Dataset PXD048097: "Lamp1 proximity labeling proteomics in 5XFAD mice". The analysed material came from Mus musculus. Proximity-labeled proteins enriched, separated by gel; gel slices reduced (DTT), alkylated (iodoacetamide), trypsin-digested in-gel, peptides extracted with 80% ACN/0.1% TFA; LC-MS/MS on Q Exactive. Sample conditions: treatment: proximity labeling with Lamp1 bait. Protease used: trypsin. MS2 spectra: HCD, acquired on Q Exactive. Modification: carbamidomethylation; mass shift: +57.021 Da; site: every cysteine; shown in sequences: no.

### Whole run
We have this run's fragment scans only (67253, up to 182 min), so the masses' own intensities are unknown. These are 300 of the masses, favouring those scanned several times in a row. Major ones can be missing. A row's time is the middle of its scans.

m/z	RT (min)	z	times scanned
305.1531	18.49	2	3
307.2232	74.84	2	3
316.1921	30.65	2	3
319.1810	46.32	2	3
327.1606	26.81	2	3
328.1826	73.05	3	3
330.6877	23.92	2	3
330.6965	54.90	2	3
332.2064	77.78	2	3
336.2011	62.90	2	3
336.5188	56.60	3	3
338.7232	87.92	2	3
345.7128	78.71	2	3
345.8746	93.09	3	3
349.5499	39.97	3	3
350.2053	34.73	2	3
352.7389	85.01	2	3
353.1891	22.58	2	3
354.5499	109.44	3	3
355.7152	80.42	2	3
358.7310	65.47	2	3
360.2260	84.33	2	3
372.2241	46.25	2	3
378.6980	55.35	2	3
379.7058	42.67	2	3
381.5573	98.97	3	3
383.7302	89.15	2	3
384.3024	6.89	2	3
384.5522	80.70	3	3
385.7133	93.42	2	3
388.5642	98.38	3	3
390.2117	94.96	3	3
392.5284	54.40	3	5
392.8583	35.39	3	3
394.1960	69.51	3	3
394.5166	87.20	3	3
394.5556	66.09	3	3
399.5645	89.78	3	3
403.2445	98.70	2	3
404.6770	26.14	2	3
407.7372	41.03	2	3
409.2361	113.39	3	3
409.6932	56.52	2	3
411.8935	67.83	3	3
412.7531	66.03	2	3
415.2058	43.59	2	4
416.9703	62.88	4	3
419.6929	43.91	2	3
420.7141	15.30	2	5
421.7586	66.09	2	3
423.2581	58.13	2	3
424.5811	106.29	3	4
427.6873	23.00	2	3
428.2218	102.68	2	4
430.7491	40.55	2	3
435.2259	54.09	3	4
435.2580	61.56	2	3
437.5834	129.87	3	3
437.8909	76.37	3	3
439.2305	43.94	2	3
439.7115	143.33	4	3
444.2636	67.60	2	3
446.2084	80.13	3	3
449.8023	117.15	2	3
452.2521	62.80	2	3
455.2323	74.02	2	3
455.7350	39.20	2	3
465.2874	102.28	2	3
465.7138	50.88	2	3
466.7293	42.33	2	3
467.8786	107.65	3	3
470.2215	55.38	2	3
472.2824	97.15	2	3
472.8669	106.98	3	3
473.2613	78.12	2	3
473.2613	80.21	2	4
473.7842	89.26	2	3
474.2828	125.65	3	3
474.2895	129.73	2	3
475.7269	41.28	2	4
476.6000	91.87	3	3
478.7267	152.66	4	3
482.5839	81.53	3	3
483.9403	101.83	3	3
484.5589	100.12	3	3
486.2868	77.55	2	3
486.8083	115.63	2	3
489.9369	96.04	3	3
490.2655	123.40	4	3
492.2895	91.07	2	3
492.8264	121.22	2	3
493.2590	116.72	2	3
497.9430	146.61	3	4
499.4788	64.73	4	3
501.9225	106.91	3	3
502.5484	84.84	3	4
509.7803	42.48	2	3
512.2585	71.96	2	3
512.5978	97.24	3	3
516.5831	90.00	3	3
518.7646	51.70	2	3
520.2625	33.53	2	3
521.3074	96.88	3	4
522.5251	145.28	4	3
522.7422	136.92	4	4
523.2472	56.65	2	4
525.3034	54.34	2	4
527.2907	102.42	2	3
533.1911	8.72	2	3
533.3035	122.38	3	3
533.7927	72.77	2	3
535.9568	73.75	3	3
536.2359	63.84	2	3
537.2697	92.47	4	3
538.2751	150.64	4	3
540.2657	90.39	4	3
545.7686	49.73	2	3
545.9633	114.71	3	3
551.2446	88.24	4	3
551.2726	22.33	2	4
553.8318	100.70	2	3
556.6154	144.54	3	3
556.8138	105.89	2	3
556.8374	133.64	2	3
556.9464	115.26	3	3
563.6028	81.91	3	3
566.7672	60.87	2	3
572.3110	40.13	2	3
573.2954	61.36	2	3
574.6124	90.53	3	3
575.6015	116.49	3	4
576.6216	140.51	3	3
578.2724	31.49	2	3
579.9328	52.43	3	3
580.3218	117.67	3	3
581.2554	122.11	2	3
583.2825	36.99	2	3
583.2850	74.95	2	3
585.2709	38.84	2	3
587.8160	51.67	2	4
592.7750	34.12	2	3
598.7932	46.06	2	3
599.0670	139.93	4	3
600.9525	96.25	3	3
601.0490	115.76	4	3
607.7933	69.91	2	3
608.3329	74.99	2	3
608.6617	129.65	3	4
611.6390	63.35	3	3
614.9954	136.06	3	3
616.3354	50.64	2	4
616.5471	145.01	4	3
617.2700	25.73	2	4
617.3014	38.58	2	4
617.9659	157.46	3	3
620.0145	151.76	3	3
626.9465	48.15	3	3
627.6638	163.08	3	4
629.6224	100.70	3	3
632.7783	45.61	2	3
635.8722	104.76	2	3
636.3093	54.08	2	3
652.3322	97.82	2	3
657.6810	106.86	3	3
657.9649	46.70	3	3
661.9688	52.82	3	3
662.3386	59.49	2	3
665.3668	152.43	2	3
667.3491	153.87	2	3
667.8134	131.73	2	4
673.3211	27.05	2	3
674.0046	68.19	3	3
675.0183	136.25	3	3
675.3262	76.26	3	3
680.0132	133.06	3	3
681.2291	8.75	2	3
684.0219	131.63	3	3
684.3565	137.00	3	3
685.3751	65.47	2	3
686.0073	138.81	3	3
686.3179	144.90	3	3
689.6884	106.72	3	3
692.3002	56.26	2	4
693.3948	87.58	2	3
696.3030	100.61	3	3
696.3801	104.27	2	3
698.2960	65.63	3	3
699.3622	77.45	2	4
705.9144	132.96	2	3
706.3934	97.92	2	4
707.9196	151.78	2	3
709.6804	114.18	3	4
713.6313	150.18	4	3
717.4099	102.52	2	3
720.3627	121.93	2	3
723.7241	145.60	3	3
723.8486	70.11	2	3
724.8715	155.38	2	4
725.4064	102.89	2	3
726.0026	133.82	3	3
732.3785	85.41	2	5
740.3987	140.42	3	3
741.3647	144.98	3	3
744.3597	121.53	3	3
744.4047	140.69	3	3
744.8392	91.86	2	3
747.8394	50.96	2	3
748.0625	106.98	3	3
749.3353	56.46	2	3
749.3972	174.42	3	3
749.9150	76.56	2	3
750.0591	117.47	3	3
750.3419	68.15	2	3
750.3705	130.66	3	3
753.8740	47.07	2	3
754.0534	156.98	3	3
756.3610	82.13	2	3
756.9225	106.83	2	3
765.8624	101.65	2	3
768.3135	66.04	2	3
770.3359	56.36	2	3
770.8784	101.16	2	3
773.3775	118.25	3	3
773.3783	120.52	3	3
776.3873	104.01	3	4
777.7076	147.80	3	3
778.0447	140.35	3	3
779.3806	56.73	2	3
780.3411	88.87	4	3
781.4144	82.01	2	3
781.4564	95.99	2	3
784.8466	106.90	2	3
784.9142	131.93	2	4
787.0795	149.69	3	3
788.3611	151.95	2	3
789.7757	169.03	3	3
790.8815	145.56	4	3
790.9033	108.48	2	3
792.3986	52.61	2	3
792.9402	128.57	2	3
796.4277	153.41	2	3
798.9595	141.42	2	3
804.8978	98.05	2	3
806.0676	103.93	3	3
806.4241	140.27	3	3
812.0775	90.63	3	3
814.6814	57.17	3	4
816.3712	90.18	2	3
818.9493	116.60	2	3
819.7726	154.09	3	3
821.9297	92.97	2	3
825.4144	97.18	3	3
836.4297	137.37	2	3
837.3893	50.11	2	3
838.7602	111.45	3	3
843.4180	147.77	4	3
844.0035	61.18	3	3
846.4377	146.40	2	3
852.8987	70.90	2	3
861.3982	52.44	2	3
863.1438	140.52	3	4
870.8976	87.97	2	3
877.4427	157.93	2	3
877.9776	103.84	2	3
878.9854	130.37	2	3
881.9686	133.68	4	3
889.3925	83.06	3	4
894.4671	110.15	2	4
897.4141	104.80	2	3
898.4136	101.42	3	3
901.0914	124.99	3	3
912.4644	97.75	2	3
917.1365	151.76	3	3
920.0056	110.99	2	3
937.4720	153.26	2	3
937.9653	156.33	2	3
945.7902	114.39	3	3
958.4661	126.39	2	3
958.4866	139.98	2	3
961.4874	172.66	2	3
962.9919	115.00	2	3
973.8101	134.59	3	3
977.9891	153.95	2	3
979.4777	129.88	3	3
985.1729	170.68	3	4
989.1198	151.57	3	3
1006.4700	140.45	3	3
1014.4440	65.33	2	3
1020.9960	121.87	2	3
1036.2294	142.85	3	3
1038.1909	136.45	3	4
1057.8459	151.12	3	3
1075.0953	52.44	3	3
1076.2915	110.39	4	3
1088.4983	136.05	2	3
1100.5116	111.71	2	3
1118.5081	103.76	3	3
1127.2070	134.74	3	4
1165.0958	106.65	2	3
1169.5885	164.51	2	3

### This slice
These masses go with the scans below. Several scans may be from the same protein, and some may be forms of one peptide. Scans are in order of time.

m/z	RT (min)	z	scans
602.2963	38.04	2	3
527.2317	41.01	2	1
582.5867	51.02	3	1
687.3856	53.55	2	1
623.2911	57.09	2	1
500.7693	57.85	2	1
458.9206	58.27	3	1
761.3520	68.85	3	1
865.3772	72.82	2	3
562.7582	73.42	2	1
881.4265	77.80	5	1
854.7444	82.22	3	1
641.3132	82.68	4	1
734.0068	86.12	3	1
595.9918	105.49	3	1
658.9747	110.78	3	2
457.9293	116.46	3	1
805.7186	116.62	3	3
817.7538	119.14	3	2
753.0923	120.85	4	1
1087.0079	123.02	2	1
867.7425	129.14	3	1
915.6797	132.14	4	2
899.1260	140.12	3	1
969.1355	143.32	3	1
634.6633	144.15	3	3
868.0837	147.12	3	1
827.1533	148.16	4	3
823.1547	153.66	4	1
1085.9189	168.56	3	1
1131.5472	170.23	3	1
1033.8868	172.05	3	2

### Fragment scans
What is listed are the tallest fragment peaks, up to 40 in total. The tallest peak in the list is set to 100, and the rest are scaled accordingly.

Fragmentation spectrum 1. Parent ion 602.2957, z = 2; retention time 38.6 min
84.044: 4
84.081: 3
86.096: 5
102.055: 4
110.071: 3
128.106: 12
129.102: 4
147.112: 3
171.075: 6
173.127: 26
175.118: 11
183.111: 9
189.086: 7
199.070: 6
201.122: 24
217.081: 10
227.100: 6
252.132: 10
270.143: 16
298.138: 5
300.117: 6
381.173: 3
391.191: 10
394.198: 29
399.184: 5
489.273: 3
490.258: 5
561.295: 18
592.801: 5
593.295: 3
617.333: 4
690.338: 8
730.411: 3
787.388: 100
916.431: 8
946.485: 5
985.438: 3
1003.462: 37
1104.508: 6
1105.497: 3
Interpreted peaks: 175.118 = y1 | 391.191 = y3 | 490.258 = y4 | 561.295 = y5 | 690.338 = y6 | 787.388 = y7 | 394.198 = y7^2+ | 916.431 = y8 | 1003.462 = y9 | 1104.508 = y10 | 201.122 = b2 | 183.111 = b2-18 | 270.143 = b3-18 | 399.184 = b4-18 | 173.127 = a2 | 171.075 = int TS-18 | 189.086 = int TS | 199.070 = int SE-18 | 217.081 = int SE | 227.100 = int EP | 298.138 = int PEA | 84.044 = imm(E-18) | 102.055 = imm(E)
Peptide: VTSEPEAVSER
Match confidence: firm, 99%
Source protein: Microtubule-associated protein 2 (Map2, P20357)
Looks chimeric with: QQSELQSQVR (2+), giving 489.273 = y4 | 617.333 = y5 | 730.411 = y6 | 946.485 = y8

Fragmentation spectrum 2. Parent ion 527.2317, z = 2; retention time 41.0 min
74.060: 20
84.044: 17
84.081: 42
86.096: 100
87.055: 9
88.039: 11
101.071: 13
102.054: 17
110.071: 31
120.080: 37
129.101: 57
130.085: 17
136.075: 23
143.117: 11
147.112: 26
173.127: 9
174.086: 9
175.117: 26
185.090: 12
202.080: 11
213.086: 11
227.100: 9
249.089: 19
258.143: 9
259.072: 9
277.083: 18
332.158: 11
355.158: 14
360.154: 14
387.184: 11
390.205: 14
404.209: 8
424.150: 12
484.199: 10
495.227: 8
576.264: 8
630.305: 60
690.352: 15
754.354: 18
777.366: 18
Interpreted peaks: 147.112 = y1 | 404.209 = y3 | 630.305 = y5 | 777.366 = y6 | 277.083 = b2 | 424.150 = b3 | 129.101 = y1-18 | 130.085 = y1-17 | 258.143 = y2-18 | 387.184 = y3-17 | 213.086 = b2-64 | 259.072 = b2-18 | 360.154 = b3-64 | 249.089 = a2 | 495.227 = prec-64^2+ | 355.158 = int PEQ | 484.199 = int PEQE | 84.044 = imm(E-18) | 84.081 = imm(K-17) | 101.071 = imm(Q) | 102.054 = imm(E) | 120.080 = imm(F)
Peptide: M[+15.9949]EFPEQEK
Match confidence: firm, 99%
Source protein: Microtubule-associated protein 2 (Map2, P20357)

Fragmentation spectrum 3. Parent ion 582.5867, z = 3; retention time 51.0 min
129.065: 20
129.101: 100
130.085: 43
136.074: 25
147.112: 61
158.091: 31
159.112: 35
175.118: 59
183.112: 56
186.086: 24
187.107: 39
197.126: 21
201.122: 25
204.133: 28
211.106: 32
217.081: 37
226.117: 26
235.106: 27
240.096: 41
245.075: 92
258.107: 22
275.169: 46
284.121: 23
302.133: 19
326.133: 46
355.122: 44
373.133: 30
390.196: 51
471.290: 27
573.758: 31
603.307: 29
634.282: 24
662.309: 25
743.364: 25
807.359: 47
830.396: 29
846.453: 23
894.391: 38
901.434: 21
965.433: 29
Interpreted peaks: 147.112 = y1 | 204.133 = y2 | 275.169 = y3 | 390.196 = y4 | 603.307 = y6 | 807.359 = y8 | 894.391 = y9 | 965.433 = y10 | 187.107 = b2 | 302.133 = b3 | 634.282 = b6 | 129.101 = y1-18 | 130.085 = y1-17 | 743.364 = y8-64 | 830.396 = y9-64 | 901.434 = y10-64 | 284.121 = b3-18 | 159.112 = a2
Peptide: VSDFGQM[+15.9949]ASGM[+15.9949]NVDAGK
Match confidence: firm, 99%
Source protein: Microtubule-associated protein 2 (Map2, P20357)

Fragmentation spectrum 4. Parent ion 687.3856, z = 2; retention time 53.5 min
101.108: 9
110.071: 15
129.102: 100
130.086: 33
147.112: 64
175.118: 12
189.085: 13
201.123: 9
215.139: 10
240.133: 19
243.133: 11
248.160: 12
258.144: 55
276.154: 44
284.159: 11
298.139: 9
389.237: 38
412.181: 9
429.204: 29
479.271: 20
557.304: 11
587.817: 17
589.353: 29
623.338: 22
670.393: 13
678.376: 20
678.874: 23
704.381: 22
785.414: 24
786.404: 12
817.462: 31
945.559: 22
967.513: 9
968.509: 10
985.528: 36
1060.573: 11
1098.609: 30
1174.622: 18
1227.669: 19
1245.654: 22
Interpreted peaks: 147.112 = y1 | 276.154 = y2 | 389.237 = y3 | 589.353 = y5 | 704.381 = y6 | 817.462 = y7 | 945.559 = y8 | 1060.573 = y9 | 1174.622 = y10 | 587.817 = y10^2+ | 1245.654 = y11 | 623.338 = y11^2+ | 429.204 = b4 | 557.304 = b5 | 670.393 = b6 | 785.414 = b7 | 985.528 = b9 | 1098.609 = b10 | 1227.669 = b11 | 129.102 = y1-18 | 130.086 = y1-17 | 258.144 = y2-18 | 412.181 = b4-17 | 967.513 = b9-18 | 968.509 = b9-17 | 101.108 = a1 | 678.376 = prec-18^2+ | 678.874 = prec-17^2+ | 201.123 = int TV | 215.139 = int LE-28 | 243.133 = int LE
Peptide: KANDKLDTVLEK
Match confidence: firm, 99%
Source protein: Microtubule-associated protein 2 (Map2, P20357)

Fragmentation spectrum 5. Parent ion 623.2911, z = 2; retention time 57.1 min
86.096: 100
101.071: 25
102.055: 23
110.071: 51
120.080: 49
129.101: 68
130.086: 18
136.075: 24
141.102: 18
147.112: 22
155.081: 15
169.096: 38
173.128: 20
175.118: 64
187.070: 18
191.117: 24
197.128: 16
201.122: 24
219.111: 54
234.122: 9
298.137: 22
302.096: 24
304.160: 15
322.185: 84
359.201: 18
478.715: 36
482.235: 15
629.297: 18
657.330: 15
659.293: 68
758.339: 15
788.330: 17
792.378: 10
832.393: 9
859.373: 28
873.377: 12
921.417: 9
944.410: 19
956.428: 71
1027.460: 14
Interpreted peaks: 175.118 = y1 | 304.160 = y2 | 659.293 = y5 | 788.330 = y6 | 859.373 = y7 | 956.428 = y8 | 478.715 = y8^2+ | 1027.460 = y9 | 219.111 = b2 | 191.117 = a2 | 298.137 = int PAQ[+0.9840] | 102.055 = imm(E) | 120.080 = imm(F)
Peptide: FAAPAQ[+0.9840]PEEER
Match confidence: firm, 99%
Source protein: Microtubule-associated protein 2 (Map2, P20357)

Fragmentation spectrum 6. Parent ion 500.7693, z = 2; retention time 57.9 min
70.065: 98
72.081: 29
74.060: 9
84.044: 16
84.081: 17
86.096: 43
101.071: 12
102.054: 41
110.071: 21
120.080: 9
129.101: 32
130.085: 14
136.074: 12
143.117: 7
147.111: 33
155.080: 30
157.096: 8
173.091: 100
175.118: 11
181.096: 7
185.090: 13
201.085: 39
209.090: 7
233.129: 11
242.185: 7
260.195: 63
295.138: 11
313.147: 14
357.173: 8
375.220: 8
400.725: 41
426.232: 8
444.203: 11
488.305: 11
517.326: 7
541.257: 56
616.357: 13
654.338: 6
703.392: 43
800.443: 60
Interpreted peaks: 147.111 = y1 | 260.195 = y2 | 375.220 = y3 | 488.305 = y4 | 616.357 = y5 | 703.392 = y6 | 800.443 = y7 | 400.725 = y7^2+ | 201.085 = b2 | 129.101 = y1-18 | 130.085 = y1-17 | 242.185 = y2-18 | 173.091 = a2 | 157.096 = int PS-28 | 185.090 = int PS | 295.138 = int PSQ-18 | 313.147 = int PSQ | 357.173 = int QLD | 426.232 = int PSQL | 444.203 = int SQLD | 541.257 = int PSQLD | 654.338 = int PSQLDI | 70.065 = imm(P) | 84.044 = imm(E-18) | 84.081 = imm(K-17) | 86.096 = imm(L/I) | 101.071 = imm(Q) | 102.054 = imm(E)
Peptide: AEPSQLDIK
Match confidence: firm, 99%
Source protein: Microtubule-associated protein 2 (Map2, P20357)

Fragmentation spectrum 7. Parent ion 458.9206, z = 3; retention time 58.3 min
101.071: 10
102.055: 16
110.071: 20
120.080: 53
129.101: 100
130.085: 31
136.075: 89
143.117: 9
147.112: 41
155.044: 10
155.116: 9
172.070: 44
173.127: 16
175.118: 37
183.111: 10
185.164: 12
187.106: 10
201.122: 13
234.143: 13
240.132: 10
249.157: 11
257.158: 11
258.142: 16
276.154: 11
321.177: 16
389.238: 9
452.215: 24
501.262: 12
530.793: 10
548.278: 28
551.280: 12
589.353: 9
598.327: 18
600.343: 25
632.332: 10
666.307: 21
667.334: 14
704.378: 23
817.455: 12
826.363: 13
Compared with scan 4, the neutral mass is about 0.98 Da heavier. Shared peaks include scan 4's y1, y2, y3, y5, y6 and y7.
Interpreted peaks: 147.112 = y1 | 276.154 = y2 | 389.238 = y3 | 589.353 = y5 | 704.378 = y6 | 817.455 = y7 | 530.793 = y9^2+ | 129.101 = y1-18 | 130.085 = y1-17 | 258.142 = y2-18 | 183.111 = b2-17 | 102.055 = imm(E)
Peptide: KAN[+0.9840]DKLDTVLEK
Match confidence: good, 85%
Source protein: Microtubule-associated protein 2 (Map2, P20357)

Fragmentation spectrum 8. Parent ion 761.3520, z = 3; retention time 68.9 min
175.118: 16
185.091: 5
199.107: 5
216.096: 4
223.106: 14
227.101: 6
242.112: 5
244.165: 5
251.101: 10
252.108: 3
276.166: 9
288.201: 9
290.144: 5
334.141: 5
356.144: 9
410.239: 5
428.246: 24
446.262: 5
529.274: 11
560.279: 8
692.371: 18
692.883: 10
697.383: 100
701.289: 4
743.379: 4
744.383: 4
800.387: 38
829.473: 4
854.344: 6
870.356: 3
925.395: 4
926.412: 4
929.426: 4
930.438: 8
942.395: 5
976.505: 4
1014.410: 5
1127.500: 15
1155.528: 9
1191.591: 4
Interpreted peaks: 175.118 = y1 | 529.274 = y4 | 800.387 = y7 | 929.426 = y8 | 1155.528 = y10 | 251.101 = b2 | 701.289 = b6 | 1014.410 = b9 | 1127.500 = b10 | 334.141 = b3-18 | 223.106 = a2 | 356.144 = int PEE
Peptide: SYTPDHPSELPEEPSSPQER
Match confidence: good, 90%
Source protein: Microtubule-associated protein 2 (Map2, P20357)

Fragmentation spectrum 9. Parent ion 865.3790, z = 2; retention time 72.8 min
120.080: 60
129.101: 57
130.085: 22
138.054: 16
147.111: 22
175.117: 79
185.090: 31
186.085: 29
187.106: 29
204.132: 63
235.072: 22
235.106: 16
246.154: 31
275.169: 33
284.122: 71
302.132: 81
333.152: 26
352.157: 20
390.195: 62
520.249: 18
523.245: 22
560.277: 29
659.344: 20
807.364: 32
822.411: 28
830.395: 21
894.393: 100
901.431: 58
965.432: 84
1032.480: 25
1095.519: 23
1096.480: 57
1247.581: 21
Relative to scan 3, the neutral mass is about 15.99 Da lighter. The peaks in common include that scan's b3, y1, y2, y3, y4, y8, y9 and y10.
Interpreted peaks: 147.111 = y1 | 204.132 = y2 | 275.169 = y3 | 390.195 = y4 | 807.364 = y8 | 894.393 = y9 | 965.432 = y10 | 1096.480 = y11 | 187.106 = b2 | 302.132 = b3 | 129.101 = y1-18 | 130.085 = y1-17 | 830.395 = y9-64 | 901.431 = y10-64 | 284.122 = b3-18 | 186.085 = int GQ | 333.152 = int FGQ | 120.080 = imm(F)
Peptide: VSDFGQMASGM[+15.9949]NVDAGK
Match confidence: firm, 99%
Source protein: Microtubule-associated protein 2 (Map2, P20357)

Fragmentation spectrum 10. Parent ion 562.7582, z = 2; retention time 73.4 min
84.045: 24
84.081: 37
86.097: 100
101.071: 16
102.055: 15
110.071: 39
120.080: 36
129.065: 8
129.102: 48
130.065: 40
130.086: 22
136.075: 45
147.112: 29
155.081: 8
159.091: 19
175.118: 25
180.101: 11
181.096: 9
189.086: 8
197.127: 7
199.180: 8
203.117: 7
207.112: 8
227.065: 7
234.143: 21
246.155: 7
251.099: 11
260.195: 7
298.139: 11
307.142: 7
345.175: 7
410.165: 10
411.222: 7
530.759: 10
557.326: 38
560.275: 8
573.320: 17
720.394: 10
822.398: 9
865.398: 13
Interpreted peaks: 147.112 = y1 | 234.143 = y2 | 573.320 = y5 | 720.394 = y6 | 129.102 = y1-18 | 130.086 = y1-17 | 345.175 = y3-18 | 181.096 = b2-64 | 530.759 = prec-64^2+ | 84.045 = imm(E-18) | 84.081 = imm(K-17) | 86.097 = imm(L/I) | 102.055 = imm(E) | 120.080 = imm(F)
Peptide: M[+15.9949]PCFPIESK
Match confidence: firm, 99%
Source protein: Microtubule-associated protein 2 (Map2, P20357)

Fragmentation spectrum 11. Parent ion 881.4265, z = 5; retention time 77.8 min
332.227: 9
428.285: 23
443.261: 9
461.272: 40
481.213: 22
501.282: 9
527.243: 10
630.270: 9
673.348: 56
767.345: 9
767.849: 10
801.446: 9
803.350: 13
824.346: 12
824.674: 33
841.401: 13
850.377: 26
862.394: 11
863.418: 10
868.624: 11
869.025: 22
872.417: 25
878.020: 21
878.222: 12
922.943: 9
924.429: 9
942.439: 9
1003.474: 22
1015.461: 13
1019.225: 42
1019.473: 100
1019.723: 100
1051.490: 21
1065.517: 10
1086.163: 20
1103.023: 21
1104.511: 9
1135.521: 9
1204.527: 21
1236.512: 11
Interpreted peaks: 332.227 = y3 | 461.272 = y4 | 673.348 = y6 | 801.446 = y7 | 501.282 = y9^2+ | 922.943 = y16^2+ | 1103.023 = y20^2+ | 443.261 = y4-18
Peptide: VTKPDLVHQEAVDKEESYESSGEHESLTM[+15.9949]ESLKPDEGKK isolated at M+1
Match confidence: tentative, 55%
Source protein: Microtubule-associated protein 2 (Map2, P20357), if the peptide is right

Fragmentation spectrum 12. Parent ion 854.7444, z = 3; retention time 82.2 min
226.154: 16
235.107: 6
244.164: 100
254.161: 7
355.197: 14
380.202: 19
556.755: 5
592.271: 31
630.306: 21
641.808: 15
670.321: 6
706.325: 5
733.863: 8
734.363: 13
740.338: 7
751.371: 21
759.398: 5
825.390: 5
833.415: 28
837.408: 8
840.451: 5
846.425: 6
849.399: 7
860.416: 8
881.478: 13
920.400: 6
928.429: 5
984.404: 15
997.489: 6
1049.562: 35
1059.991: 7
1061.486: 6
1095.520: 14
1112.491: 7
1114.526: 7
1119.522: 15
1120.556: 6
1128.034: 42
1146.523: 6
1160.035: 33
Interpreted peaks: 244.164 = y2 | 1061.486 = y10 | 254.161 = b2 | 759.398 = b6 | 380.202 = b6^2+ | 630.306 = b10^2+ | 751.371 = b12^2+ | 860.416 = b14^2+ | 1059.991 = b18^2+ | 1095.520 = b19^2+ | 1160.035 = b20^2+ | 226.154 = y2-18 | 355.197 = y3-18 | 997.489 = y10-64 | 1146.523 = y20-17^2+ | 833.415 = prec-64^3+
Peptide: RPRPHDEELEIEM[+15.9949]AAEAQAEPK
Match confidence: good, 90%
Source protein: Microtubule-associated protein 2 (Map2, P20357)

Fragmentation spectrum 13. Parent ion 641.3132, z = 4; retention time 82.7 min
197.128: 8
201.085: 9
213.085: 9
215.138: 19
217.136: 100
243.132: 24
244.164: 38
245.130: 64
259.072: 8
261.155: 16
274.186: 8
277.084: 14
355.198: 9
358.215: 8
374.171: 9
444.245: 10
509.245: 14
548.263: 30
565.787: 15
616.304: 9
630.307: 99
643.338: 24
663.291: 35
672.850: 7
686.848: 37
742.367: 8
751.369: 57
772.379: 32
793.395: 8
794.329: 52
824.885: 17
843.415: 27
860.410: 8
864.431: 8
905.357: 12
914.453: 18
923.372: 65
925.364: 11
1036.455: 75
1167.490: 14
Same neutral mass as scan 12, in a different charge state and at about the same time. The peaks in common include that scan's b10^2+, b12^2+, b14^2+ and y2.
Interpreted peaks: 244.164 = y2 | 444.245 = y4 | 643.338 = y6 | 772.379 = y7 | 843.415 = y8 | 914.453 = y9 | 509.245 = b8^2+ | 565.787 = b9^2+ | 630.307 = b10^2+ | 686.848 = b11^2+ | 751.369 = b12^2+ | 824.885 = b13^2+ | 860.410 = b14^2+ | 355.198 = y3-18 | 742.367 = b6-17
Peptide: RPRPHDEELEIEM[+15.9949]AAEAQAEPK
Match confidence: firm, 99%
Source protein: Microtubule-associated protein 2 (Map2, P20357)
Looks chimeric with: LMIEMDGTENK (2+), giving 245.130 = b2 | 261.155 = y2 | 358.215 = b3 | 548.263 = y5 | 663.291 = y6 | 794.329 = y7 | 923.372 = y8 | 1036.455 = y9 | 1167.490 = y10

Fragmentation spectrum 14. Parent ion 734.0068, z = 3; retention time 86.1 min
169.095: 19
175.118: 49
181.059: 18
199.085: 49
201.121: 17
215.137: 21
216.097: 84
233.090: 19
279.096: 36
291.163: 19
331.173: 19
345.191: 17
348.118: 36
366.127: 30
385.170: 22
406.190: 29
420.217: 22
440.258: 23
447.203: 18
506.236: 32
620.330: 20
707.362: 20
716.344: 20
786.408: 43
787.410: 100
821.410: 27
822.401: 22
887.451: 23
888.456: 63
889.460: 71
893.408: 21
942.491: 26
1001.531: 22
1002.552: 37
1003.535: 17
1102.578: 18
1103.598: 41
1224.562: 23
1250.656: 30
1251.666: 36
Interpreted peaks: 175.118 = y1 | 420.217 = y4 | 620.330 = y6 | 707.362 = y7 | 821.410 = y8
Peptide: GVSGDREEN[+0.9840]SFSLNSSISSAR
Match confidence: tentative, 50%
Runners-up: GVSGDREENSFSLN[+0.9840]SSISSAR [speculative, 15%]; GVSGDR[+0.9840]EENSFSLNSSISSAR [speculative, 10%]
The peaks do not settle the modification site.
Source protein: Microtubule-associated protein 2 (Map2, P20357), if the peptide is right

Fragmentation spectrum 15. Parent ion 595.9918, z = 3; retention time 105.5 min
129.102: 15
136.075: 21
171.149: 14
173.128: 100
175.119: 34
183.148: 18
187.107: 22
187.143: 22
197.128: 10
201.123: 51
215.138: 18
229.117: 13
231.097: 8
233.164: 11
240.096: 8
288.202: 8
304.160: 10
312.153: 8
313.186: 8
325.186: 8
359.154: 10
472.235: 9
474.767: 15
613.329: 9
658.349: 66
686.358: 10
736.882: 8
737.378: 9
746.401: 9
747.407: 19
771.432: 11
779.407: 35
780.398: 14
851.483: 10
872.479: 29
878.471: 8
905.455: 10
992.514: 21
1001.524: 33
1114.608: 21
Interpreted peaks: 175.119 = y1 | 304.160 = y2 | 658.349 = y5 | 771.432 = y6 | 872.479 = y7 | 1001.524 = y8 | 1114.608 = y9 | 686.358 = y11^2+ | 736.882 = y12^2+ | 201.123 = b2 | 613.329 = y10-17^2+ | 173.128 = a2 | 187.143 = int LT-28 | 197.128 = int LT-18 | 215.138 = int LT | 231.097 = int TE | 359.154 = int TEQ | 472.235 = int LTEQ | 737.378 = y12^2+ iso1
Peptide: SILTEQLETIPKEER
Match confidence: firm, 99%
Source protein: Microtubule-associated protein 2 (Map2, P20357)

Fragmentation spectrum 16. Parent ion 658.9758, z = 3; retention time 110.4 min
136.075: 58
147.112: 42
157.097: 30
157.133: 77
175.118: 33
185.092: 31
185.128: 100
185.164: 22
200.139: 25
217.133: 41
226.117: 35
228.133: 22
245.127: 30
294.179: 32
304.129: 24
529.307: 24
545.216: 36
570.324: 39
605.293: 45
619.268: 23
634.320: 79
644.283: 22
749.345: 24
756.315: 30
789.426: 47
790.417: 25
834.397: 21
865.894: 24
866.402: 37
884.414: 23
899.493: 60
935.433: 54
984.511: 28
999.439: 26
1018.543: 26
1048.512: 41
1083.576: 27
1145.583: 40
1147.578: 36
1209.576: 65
Interpreted peaks: 147.112 = y1 | 294.179 = y2 | 756.315 = y6 | 884.414 = y7 | 999.439 = y8 | 1209.576 = y10 | 605.293 = y10^2+ | 865.894 = y15^2+ | 245.127 = b2 | 866.402 = y7-18 | 1145.583 = y10-64 | 217.133 = a2 | 619.268 = int PSSFAE
Peptide: FPSSFAEPLDKGEM[+15.9949]EFK
Match confidence: good, 90%
Source protein: Microtubule-associated protein 2 (Map2, P20357)
Looks chimeric with: IAVGSDADVVIWDPDKM[+15.9949]K (3+), giving 185.128 = b2 | 634.320 = y5 | 749.345 = y6 | 1048.512 = y8 | 1147.578 = y9

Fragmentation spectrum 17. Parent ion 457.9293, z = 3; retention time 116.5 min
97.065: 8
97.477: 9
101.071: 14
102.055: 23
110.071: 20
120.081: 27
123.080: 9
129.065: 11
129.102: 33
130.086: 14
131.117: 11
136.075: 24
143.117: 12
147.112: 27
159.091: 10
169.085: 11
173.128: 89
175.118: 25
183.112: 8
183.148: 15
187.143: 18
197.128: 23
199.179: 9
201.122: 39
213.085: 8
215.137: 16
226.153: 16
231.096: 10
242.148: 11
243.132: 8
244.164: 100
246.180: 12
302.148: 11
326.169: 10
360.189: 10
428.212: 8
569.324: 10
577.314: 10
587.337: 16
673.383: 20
Relative to scan 15, this peptide measures about 414.19 Da lighter. Recurring here: that scan's b2. Shifted by that mass: scan 15's y5 to 244.164 (y2 here), y8 to 587.337 (y5 here).
Interpreted peaks: 147.112 = y1 | 244.164 = y2 | 587.337 = y5 | 201.122 = b2 | 129.102 = y1-18 | 130.086 = y1-17 | 226.153 = y2-18 | 569.324 = y5-18 | 183.112 = b2-18 | 173.128 = a2 | 101.071 = imm(Q) | 102.055 = imm(E)
Peptide: SILTEQLETIPK
Match confidence: good, 90%
Source protein: Microtubule-associated protein 2 (Map2, P20357)

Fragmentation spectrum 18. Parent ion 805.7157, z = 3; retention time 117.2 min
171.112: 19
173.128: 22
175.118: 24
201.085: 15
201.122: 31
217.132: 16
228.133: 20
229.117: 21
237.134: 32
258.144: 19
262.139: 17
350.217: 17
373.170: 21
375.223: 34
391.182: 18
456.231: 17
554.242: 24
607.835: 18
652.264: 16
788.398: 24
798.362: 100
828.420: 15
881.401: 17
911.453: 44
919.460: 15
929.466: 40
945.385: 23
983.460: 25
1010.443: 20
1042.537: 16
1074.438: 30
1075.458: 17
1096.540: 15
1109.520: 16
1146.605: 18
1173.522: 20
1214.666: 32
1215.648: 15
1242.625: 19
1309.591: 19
Interpreted peaks: 262.139 = y2 | 391.182 = y3 | 554.242 = y4 | 798.362 = y6 | 945.385 = y7 | 1074.438 = y8 | 1173.522 = y9 | 828.420 = b9 | 929.466 = b10 | 1042.537 = b11 | 1242.625 = b13 | 373.170 = y3-18 | 881.401 = y7-64 | 1010.443 = y8-64 | 1309.591 = y11-64 | 911.453 = b10-18 | 456.231 = b10-18^2+ | 1096.540 = b12-17 | 201.085 = int AE | 201.122 = int EV-28 | 229.117 = int EV
Peptide: NKLEGAGSATIAEVEM[+15.9949]PFYEDK
Match confidence: good, 90%
Source protein: Microtubule-associated protein 2 (Map2, P20357)

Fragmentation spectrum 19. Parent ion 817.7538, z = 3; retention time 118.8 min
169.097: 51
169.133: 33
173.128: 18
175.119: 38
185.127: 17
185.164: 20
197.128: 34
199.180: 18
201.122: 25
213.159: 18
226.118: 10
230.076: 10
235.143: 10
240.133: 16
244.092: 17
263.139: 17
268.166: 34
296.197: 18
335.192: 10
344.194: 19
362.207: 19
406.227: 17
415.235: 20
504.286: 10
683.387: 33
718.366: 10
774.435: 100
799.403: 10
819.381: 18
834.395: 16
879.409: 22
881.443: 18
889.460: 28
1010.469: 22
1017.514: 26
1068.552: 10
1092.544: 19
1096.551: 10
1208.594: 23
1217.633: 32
Interpreted peaks: 335.192 = y3 | 406.227 = y4 | 774.435 = y8 | 889.460 = y9 | 1017.514 = y10 | 1217.633 = y12 | 881.443 = y17^2+ | 1092.544 = y20^2+ | 169.097 = b2 | 268.166 = b3 | 415.235 = b4 | 879.409 = b16-17^2+ | 169.133 = int PV-28 | 173.128 = int SL-28 | 185.127 = int AL | 197.128 = int PV | 201.122 = int SL | 244.092 = int QD | 344.194 = int PVF
Peptide: APVFFQSDDKVSLQDPSALATSK
Match confidence: good, 90%
Source protein: Microtubule-associated protein 2 (Map2, P20357)

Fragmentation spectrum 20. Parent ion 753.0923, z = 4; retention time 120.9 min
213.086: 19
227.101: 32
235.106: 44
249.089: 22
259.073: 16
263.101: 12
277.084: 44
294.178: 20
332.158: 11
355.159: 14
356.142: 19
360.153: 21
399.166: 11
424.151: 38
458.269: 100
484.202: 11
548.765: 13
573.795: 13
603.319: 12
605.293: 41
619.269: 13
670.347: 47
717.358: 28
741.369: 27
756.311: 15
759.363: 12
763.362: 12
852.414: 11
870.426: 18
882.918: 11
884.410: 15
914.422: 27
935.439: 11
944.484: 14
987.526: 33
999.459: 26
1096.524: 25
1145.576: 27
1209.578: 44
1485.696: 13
Against scan 16, the neutral mass is about 1034.43 Da heavier. Recurring here: that scan's y2, y6, y7, y10 and y10^2+.
Interpreted peaks: 294.178 = y2 | 756.311 = y6 | 884.410 = y7 | 1209.578 = y10 | 605.293 = y10^2+ | 914.422 = y16^2+ | 277.084 = b2 | 424.151 = b3 | 935.439 = y8-64 | 1145.576 = y10-64 | 213.086 = b2-64 | 259.073 = b2-18 | 360.153 = b3-64 | 249.089 = a2 | 332.158 = int FPS | 355.159 = int PEQ | 484.202 = int PEQE | 619.269 = int PSSFAE | 759.363 = int PEQEKF
Peptide: M[+15.9949]EFPEQEKFPSSFAEPLDKGEM[+15.9949]EFK
Match confidence: good, 90%
Source protein: Microtubule-associated protein 2 (Map2, P20357)

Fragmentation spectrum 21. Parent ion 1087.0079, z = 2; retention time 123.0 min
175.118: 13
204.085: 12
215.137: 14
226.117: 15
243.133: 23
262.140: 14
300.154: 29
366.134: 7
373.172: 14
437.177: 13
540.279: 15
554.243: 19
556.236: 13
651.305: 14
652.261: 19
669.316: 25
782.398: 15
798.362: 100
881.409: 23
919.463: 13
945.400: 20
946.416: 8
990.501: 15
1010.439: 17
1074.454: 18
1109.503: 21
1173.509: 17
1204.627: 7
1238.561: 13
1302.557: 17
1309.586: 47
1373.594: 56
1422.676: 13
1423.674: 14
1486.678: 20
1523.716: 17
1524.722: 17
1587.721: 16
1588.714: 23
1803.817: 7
Against scan 18, the neutral mass is about 242.12 Da lighter. The peaks in common include that scan's y2, y4, y6, y7, y8 and y9.
Interpreted peaks: 262.140 = y2 | 554.243 = y4 | 798.362 = y6 | 945.400 = y7 | 1074.454 = y8 | 1173.509 = y9 | 1302.557 = y10 | 1373.594 = y11 | 1486.678 = y12 | 1587.721 = y13 | 243.133 = b2 | 300.154 = b3 | 373.172 = y3-18 | 1010.439 = y8-64 | 1238.561 = y10-64 | 1309.586 = y11-64 | 1422.676 = y12-64 | 1523.716 = y13-64 | 669.316 = b8-18 | 782.398 = b9-18 | 215.137 = a2 | 652.261 = int PFYED | 1423.674 = y12-64 iso1 | 1524.722 = y13-64 iso1 | 1588.714 = y13 iso1
Peptide: LEGAGSATIAEVEM[+15.9949]PFYEDK
Match confidence: firm, 99%
Source protein: Microtubule-associated protein 2 (Map2, P20357)

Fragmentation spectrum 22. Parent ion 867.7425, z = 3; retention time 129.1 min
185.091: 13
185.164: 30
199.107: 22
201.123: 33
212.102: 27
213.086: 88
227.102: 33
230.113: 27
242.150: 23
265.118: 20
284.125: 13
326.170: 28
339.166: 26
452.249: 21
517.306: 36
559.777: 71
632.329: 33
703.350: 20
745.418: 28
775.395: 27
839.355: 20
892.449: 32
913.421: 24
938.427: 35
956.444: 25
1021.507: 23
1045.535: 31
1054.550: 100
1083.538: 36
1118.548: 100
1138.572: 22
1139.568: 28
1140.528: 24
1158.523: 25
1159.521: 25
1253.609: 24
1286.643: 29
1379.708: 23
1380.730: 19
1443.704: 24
Interpreted peaks: 517.306 = y5 | 632.329 = y6 | 745.418 = y7 | 892.449 = y8 | 1021.507 = y9 | 1118.548 = y10 | 559.777 = y10^2+ | 1443.704 = y13 | 956.444 = b8 | 1158.523 = b10 | 1054.550 = y10-64 | 1379.708 = y13-64 | 284.125 = b4-17^2+ | 839.355 = b7-18 | 938.427 = b8-18 | 265.118 = a2 | 212.102 = int AGT-18 | 230.113 = int AGT | 242.150 = int LAG | 326.170 = int PDL | 1159.521 = b10 iso1
Peptide: EYYKN[+0.9840]GTVMAPDLPEM[+15.9949]LDLAGTR
Match confidence: fair, 80%
Source protein: Microtubule-associated protein 2 (Map2, P20357), if the peptide is right

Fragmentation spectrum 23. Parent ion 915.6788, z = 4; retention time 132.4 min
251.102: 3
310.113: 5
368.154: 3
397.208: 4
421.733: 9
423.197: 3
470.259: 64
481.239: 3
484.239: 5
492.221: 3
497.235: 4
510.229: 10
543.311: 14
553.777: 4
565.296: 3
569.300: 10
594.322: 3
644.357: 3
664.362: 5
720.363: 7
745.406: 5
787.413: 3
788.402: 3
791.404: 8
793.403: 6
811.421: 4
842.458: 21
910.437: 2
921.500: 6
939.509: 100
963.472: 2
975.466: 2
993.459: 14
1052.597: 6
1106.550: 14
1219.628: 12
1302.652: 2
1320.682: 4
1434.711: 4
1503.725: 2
Interpreted peaks: 543.311 = y5 | 644.357 = y6 | 745.406 = y7 | 842.458 = y8 | 421.733 = y8^2+ | 939.509 = y9 | 470.259 = y9^2+ | 1052.597 = y10 | 310.113 = b3 | 423.197 = b4 | 510.229 = b5 | 720.363 = b7 | 791.404 = b8 | 993.459 = b10 | 497.235 = b10^2+ | 1106.550 = b11 | 553.777 = b11^2+ | 1219.628 = b12 | 1320.682 = b13 | 1434.711 = b14 | 921.500 = y9-18 | 492.221 = b5-18 | 1302.652 = b13-18 | 397.208 = int PPTT | 484.239 = int PLASD | 565.296 = int PPTTPA
Peptide: GHDLSPLASDILTNTSGSM[+15.9949]DEGDDYLPPTTPAVEK
Match confidence: good, 90%
Source protein: Microtubule-associated protein 2 (Map2, P20357)

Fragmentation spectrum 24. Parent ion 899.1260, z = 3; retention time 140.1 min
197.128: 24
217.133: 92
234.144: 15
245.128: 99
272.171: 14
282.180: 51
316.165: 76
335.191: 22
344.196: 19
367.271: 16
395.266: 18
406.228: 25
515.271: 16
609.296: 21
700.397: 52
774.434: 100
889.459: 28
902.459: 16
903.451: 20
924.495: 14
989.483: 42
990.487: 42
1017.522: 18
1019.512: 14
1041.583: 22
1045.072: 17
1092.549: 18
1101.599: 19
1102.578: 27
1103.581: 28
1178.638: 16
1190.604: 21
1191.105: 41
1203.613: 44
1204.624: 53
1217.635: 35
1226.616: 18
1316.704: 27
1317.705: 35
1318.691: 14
Compared with scan 19, this peptide measures about 244.12 Da heavier. Shared peaks include that scan's y3, y4, y8, y9, y10, y12 and y20^2+.
Interpreted peaks: 234.144 = y2 | 335.191 = y3 | 406.228 = y4 | 774.434 = y8 | 889.459 = y9 | 1017.522 = y10 | 1217.635 = y12 | 1316.704 = y13 | 1092.549 = y20^2+ | 1190.604 = y22^2+ | 245.128 = b2 | 316.165 = b3 | 217.133 = a2 | 197.128 = int PV | 344.196 = int PVF | 1191.105 = y22^2+ iso1 | 1317.705 = y13 iso1
Peptide: PFAPVFFQSDDKVSLQDPSALATSK
Match confidence: good, 90%
Source protein: Microtubule-associated protein 2 (Map2, P20357)

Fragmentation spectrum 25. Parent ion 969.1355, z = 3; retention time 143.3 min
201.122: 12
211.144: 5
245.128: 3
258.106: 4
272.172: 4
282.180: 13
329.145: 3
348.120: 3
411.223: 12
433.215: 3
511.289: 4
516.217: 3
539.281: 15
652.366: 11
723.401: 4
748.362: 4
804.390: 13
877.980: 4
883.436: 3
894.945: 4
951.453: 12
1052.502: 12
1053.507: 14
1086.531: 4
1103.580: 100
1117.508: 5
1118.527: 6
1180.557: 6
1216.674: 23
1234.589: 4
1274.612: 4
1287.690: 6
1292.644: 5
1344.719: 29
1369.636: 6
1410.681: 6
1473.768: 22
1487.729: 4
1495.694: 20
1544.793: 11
Interpreted peaks: 804.390 = y7 | 951.453 = y8 | 1052.502 = y9 | 1180.557 = y10 | 1495.694 = y13 | 748.362 = y13^2+ | 894.945 = y16^2+ | 1117.508 = b10 | 1410.681 = b13 | 1234.589 = y11-17 | 201.122 = a2 | 1053.507 = y9 iso1
Peptide: DLQGM[+15.9949]EGEKLPPVPFAQTFGTNLEDR
Match confidence: tentative, 60%
Source protein: Microtubule-associated protein 2 (Map2, P20357), if the peptide is right
Looks chimeric with: IAPLAEGALPYNLAELQR (2+), giving 282.180 = b3 | 652.366 = b7 | 723.401 = b8 | 1103.580 = y9 | 1216.674 = y10 | 1344.719 = y12 | 1473.768 = y13 | 1544.793 = y14

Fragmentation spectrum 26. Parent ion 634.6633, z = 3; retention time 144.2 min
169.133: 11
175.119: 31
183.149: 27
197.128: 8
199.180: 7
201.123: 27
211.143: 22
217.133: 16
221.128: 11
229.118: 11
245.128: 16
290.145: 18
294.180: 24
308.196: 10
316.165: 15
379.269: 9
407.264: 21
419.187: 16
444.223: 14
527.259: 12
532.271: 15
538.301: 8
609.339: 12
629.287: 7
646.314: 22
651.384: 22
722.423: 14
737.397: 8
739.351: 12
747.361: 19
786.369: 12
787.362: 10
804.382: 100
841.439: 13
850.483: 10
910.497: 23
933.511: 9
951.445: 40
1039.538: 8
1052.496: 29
Interpreted peaks: 175.119 = y1 | 290.145 = y2 | 419.187 = y3 | 532.271 = y4 | 646.314 = y5 | 747.361 = y6 | 804.382 = y7 | 951.445 = y8 | 1052.496 = y9 | 211.143 = b2 | 308.196 = b3 | 407.264 = b4 | 651.384 = b6 | 722.423 = b7 | 850.483 = b8 | 629.287 = y5-17 | 786.369 = y7-18 | 787.362 = y7-17 | 739.351 = y13-18^2+ | 933.511 = b9-18 | 183.149 = a2 | 379.269 = a4 | 169.133 = int PV-28 | 197.128 = int PV | 217.133 = int PF-28 | 245.128 = int PF | 294.180 = int PPV | 316.165 = int PFA | 444.223 = int PFAQ | 538.301 = int PPVPF | 609.339 = int PPVPFA
Peptide: LPPVPFAQTFGTNLEDR
Match confidence: firm, 99%
Source protein: Microtubule-associated protein 2 (Map2, P20357)

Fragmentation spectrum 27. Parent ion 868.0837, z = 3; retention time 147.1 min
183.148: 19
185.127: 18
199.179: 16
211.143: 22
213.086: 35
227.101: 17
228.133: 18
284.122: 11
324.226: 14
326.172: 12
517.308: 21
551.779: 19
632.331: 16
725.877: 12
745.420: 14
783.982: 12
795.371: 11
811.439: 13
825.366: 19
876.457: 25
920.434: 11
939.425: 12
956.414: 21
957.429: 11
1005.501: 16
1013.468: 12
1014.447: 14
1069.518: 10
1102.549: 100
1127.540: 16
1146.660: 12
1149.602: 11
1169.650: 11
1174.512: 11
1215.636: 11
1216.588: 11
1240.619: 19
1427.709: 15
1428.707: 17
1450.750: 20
Interpreted peaks: 517.308 = y5 | 632.331 = y6 | 745.420 = y7 | 876.457 = y8 | 1005.501 = y9 | 1102.549 = y10 | 551.779 = y10^2+ | 1215.636 = y11 | 1427.709 = y13 | 1174.512 = b10 | 284.122 = b4-17^2+ | 326.172 = int PDL | 1428.707 = y13 iso1
Peptide: EYYKN[+0.9840]GTVM[+15.9949]APDLPEMLDLAGTR isolated at M+1
Match confidence: fair, 75%
Runners-up: EYYKNGTVM[+15.9949]APDLPEMLDLAGTR isolated at M+2 [speculative, 10%]
The extra dalton could be deamidation or an isotope peak.
Source protein: Microtubule-associated protein 2 (Map2, P20357)

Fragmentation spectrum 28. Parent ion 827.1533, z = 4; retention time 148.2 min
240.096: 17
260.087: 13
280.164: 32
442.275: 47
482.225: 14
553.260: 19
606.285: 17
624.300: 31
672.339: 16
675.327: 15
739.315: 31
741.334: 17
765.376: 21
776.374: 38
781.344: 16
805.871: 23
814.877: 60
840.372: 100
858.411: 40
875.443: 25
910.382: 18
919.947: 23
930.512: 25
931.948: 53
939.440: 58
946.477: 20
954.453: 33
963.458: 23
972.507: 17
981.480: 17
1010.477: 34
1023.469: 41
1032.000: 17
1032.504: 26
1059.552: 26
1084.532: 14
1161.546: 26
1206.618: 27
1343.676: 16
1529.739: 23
Interpreted peaks: 482.225 = y4 | 553.260 = y5 | 624.300 = y6 | 739.315 = y7 | 840.372 = y8 | 939.440 = y9 | 1010.477 = y10 | 781.344 = b7 | 910.382 = b8 | 1023.469 = b9 | 741.334 = b13^2+ | 814.877 = b14^2+ | 919.947 = b16^2+ | 963.458 = b17^2+ | 1084.532 = b19^2+ | 606.285 = y6-18 | 675.327 = y7-64 | 776.374 = y8-64 | 875.443 = y9-64 | 946.477 = y10-64 | 805.871 = b14-18^2+ | 954.453 = b17-18^2+
Peptide: GQEHTIDELKQDSFPISLEQAVTDAAM[+15.9949]TSK
Match confidence: firm, 99%
Source protein: Microtubule-associated protein 2 (Map2, P20357)

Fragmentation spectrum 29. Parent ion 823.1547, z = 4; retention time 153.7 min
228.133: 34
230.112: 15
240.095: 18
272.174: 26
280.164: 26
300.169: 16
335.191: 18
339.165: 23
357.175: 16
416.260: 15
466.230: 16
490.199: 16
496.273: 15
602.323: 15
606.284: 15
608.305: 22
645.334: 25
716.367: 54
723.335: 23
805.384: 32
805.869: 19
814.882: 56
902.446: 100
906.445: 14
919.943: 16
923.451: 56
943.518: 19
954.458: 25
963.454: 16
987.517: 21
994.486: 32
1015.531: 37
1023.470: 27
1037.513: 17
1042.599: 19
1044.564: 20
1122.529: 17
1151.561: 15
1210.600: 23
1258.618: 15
Compared with scan 28, the neutral mass is about 15.99 Da lighter. Shared peaks include that scan's b9, b14^2+, b16^2+ and b17^2+. Shifted by that mass: that scan's y4 to 466.230, y6 to 608.305, y7 to 723.335, y9 to 923.451, y10 to 994.486.
Interpreted peaks: 335.191 = y3 | 466.230 = y4 | 608.305 = y6 | 723.335 = y7 | 923.451 = y9 | 994.486 = y10 | 1122.529 = y11 | 1023.470 = b9 | 1151.561 = b10 | 814.882 = b14^2+ | 919.943 = b16^2+ | 963.454 = b17^2+ | 805.869 = b14-18^2+ | 954.458 = b17-18^2+
Peptide: GQEHTIDELKQDSFPISLEQAVTDAAMTSK
Match confidence: good, 90%
Source protein: Microtubule-associated protein 2 (Map2, P20357)

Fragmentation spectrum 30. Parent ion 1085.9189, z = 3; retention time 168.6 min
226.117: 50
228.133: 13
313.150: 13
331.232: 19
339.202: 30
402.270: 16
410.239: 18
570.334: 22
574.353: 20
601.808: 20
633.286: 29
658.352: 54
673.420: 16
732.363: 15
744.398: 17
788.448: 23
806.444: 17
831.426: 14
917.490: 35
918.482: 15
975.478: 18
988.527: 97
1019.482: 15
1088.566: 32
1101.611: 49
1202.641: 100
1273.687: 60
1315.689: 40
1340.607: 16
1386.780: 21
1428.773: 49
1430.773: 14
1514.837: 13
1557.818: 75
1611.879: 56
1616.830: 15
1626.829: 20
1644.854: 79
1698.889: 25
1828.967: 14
Interpreted peaks: 331.232 = y3 | 402.270 = y4 | 574.353 = y6 | 673.420 = y7 | 788.448 = y8 | 917.490 = y9 | 988.527 = y10 | 1101.611 = y11 | 1273.687 = y13 | 1386.780 = y14 | 1514.837 = y15 | 1611.879 = y16 | 806.444 = y16^2+ | 570.334 = b5 | 744.398 = b7 | 831.426 = b8 | 975.478 = b10 | 1088.566 = b11 | 601.808 = b12^2+ | 1315.689 = b13 | 658.352 = b13^2+ | 1428.773 = b14 | 1557.818 = b15 | 1644.854 = b16 | 1626.829 = b16-18 | 226.117 = int PQ | 228.133 = int IN | 313.150 = int SPQ | 339.202 = int PQL | 410.239 = int PQLA
Peptide: RLSNVSSSGSINLLESPQLATLAEDVTAALAK
Match confidence: firm, 99%
Source protein: Microtubule-associated protein 2 (Map2, P20357)

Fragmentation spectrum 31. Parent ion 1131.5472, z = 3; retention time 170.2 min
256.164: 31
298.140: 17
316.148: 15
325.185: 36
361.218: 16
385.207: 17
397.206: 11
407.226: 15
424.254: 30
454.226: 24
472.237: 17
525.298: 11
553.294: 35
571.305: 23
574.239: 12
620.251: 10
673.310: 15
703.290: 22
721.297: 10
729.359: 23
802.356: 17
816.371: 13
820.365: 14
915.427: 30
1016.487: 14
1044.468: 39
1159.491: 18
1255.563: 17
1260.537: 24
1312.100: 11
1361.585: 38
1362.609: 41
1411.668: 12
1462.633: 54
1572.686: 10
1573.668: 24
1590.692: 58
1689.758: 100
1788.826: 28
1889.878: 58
Interpreted peaks: 361.218 = y3 | 729.359 = y7 | 915.427 = y9 | 1044.468 = y10 | 1159.491 = y11 | 1260.537 = y12 | 1361.585 = y13 | 1462.633 = y14 | 1590.692 = y15 | 1689.758 = y16 | 1788.826 = y17 | 1889.878 = y18 | 1411.668 = y26^2+ | 256.164 = b3 | 385.207 = b4 | 472.237 = b5 | 571.305 = b6 | 1572.686 = y15-18 | 1573.668 = y15-17 | 454.226 = b5-18 | 553.294 = b6-18 | 298.140 = int VES-18 | 316.148 = int VES
Peptide: GVVESVVTIEDDFITVVQTTTDEGESGSHSVR
Match confidence: firm, 99%
Source protein: Microtubule-associated protein 2 (Map2, P20357)

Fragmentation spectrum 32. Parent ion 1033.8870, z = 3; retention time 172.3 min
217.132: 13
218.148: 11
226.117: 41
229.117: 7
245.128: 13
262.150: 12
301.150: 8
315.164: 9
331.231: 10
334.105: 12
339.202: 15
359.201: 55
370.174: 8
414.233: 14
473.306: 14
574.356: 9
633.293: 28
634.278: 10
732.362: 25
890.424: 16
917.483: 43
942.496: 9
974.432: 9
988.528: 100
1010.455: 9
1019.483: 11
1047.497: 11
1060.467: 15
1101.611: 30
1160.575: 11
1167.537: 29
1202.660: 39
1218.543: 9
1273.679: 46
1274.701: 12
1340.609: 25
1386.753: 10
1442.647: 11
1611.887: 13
Relative to scan 30, the neutral mass is about 156.10 Da lighter. Recurring here: that scan's y3, y6, y9, y10, y11, y13 and y16. Shifted by that mass: that scan's b5 to 414.233 (b4 here).
Interpreted peaks: 218.148 = y2 | 331.231 = y3 | 473.306 = y5 | 574.356 = y6 | 917.483 = y9 | 988.528 = y10 | 1101.611 = y11 | 1202.660 = y12 | 1273.679 = y13 | 1611.887 = y16 | 315.164 = b3 | 414.233 = b4 | 226.117 = int PQ | 301.150 = int SNV | 339.202 = int PQL
Peptide: LSNVSSSGSINLLESPQLATLAEDVTAALAK
Match confidence: good, 90%
Source protein: Microtubule-associated protein 2 (Map2, P20357)

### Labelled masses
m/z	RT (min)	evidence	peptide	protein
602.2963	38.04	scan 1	VTSEPEAVSER	Map2
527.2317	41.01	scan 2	M[+15.9949]EFPEQEK	Map2
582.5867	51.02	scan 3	VSDFGQM[+15.9949]ASGM[+15.9949]NVDAGK	Map2
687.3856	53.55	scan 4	KANDKLDTVLEK	Map2
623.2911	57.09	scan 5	FAAPAQ[+0.9840]PEEER	Map2
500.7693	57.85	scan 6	AEPSQLDIK	Map2
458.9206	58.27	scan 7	KAN[+0.9840]DKLDTVLEK	Map2
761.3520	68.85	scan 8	SYTPDHPSELPEEPSSPQER	Map2
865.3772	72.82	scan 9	VSDFGQMASGM[+15.9949]NVDAGK	Map2
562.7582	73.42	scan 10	M[+15.9949]PCFPIESK	Map2
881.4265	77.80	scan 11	VTKPDLVHQEAVDKEESYESSGEHESLTM[+15.9949]ESLKPDEGKK isolated at M+1 (uncertain)	Map2, if the peptide is right
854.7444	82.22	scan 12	RPRPHDEELEIEM[+15.9949]AAEAQAEPK	Map2
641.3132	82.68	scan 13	RPRPHDEELEIEM[+15.9949]AAEAQAEPK	Map2
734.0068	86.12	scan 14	GVSGDREEN[+0.9840]SFSLNSSISSAR (only a guess)	Map2, if the peptide is right
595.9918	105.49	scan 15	SILTEQLETIPKEER	Map2
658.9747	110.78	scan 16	FPSSFAEPLDKGEM[+15.9949]EFK	Map2
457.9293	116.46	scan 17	SILTEQLETIPK	Map2
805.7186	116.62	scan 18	NKLEGAGSATIAEVEM[+15.9949]PFYEDK	Map2
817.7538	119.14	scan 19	APVFFQSDDKVSLQDPSALATSK	Map2
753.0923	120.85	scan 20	M[+15.9949]EFPEQEKFPSSFAEPLDKGEM[+15.9949]EFK	Map2
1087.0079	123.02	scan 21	LEGAGSATIAEVEM[+15.9949]PFYEDK	Map2
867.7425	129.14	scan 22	EYYKN[+0.9840]GTVMAPDLPEM[+15.9949]LDLAGTR (uncertain)	Map2, if the peptide is right
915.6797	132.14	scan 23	GHDLSPLASDILTNTSGSM[+15.9949]DEGDDYLPPTTPAVEK	Map2
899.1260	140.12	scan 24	PFAPVFFQSDDKVSLQDPSALATSK	Map2
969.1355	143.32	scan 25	DLQGM[+15.9949]EGEKLPPVPFAQTFGTNLEDR (uncertain)	Map2, if the peptide is right
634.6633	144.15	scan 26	LPPVPFAQTFGTNLEDR	Map2
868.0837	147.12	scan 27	EYYKN[+0.9840]GTVM[+15.9949]APDLPEMLDLAGTR isolated at M+1 (uncertain)	Map2
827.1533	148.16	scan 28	GQEHTIDELKQDSFPISLEQAVTDAAM[+15.9949]TSK	Map2
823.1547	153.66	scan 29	GQEHTIDELKQDSFPISLEQAVTDAAMTSK	Map2
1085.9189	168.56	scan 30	RLSNVSSSGSINLLESPQLATLAEDVTAALAK	Map2
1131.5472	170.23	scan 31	GVVESVVTIEDDFITVVQTTTDEGESGSHSVR	Map2
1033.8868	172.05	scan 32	LSNVSSSGSINLLESPQLATLAEDVTAALAK	Map2

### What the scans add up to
- Scans 1, 2, 3, 4, 5, 6, 7, 8, 9, 10, 12, 13, 15, 16, 17, 18, 19, 20, 21, 23, 24, 26, 27, 28, 29, 30, 31 and 32: 24 peptides of Microtubule-associated protein 2 (Map2, P20357). These scans cover residues 159-183, 219-235, 338-362, 484-513, 518-528, 543-564, 640-659, 722-765, 796-818, 957-968, 1047-1072, 1285-1349, 1403-1417 and 1794-1825 of its 1828 residues. Scans 11, 14, 22 and 25 may belong here too.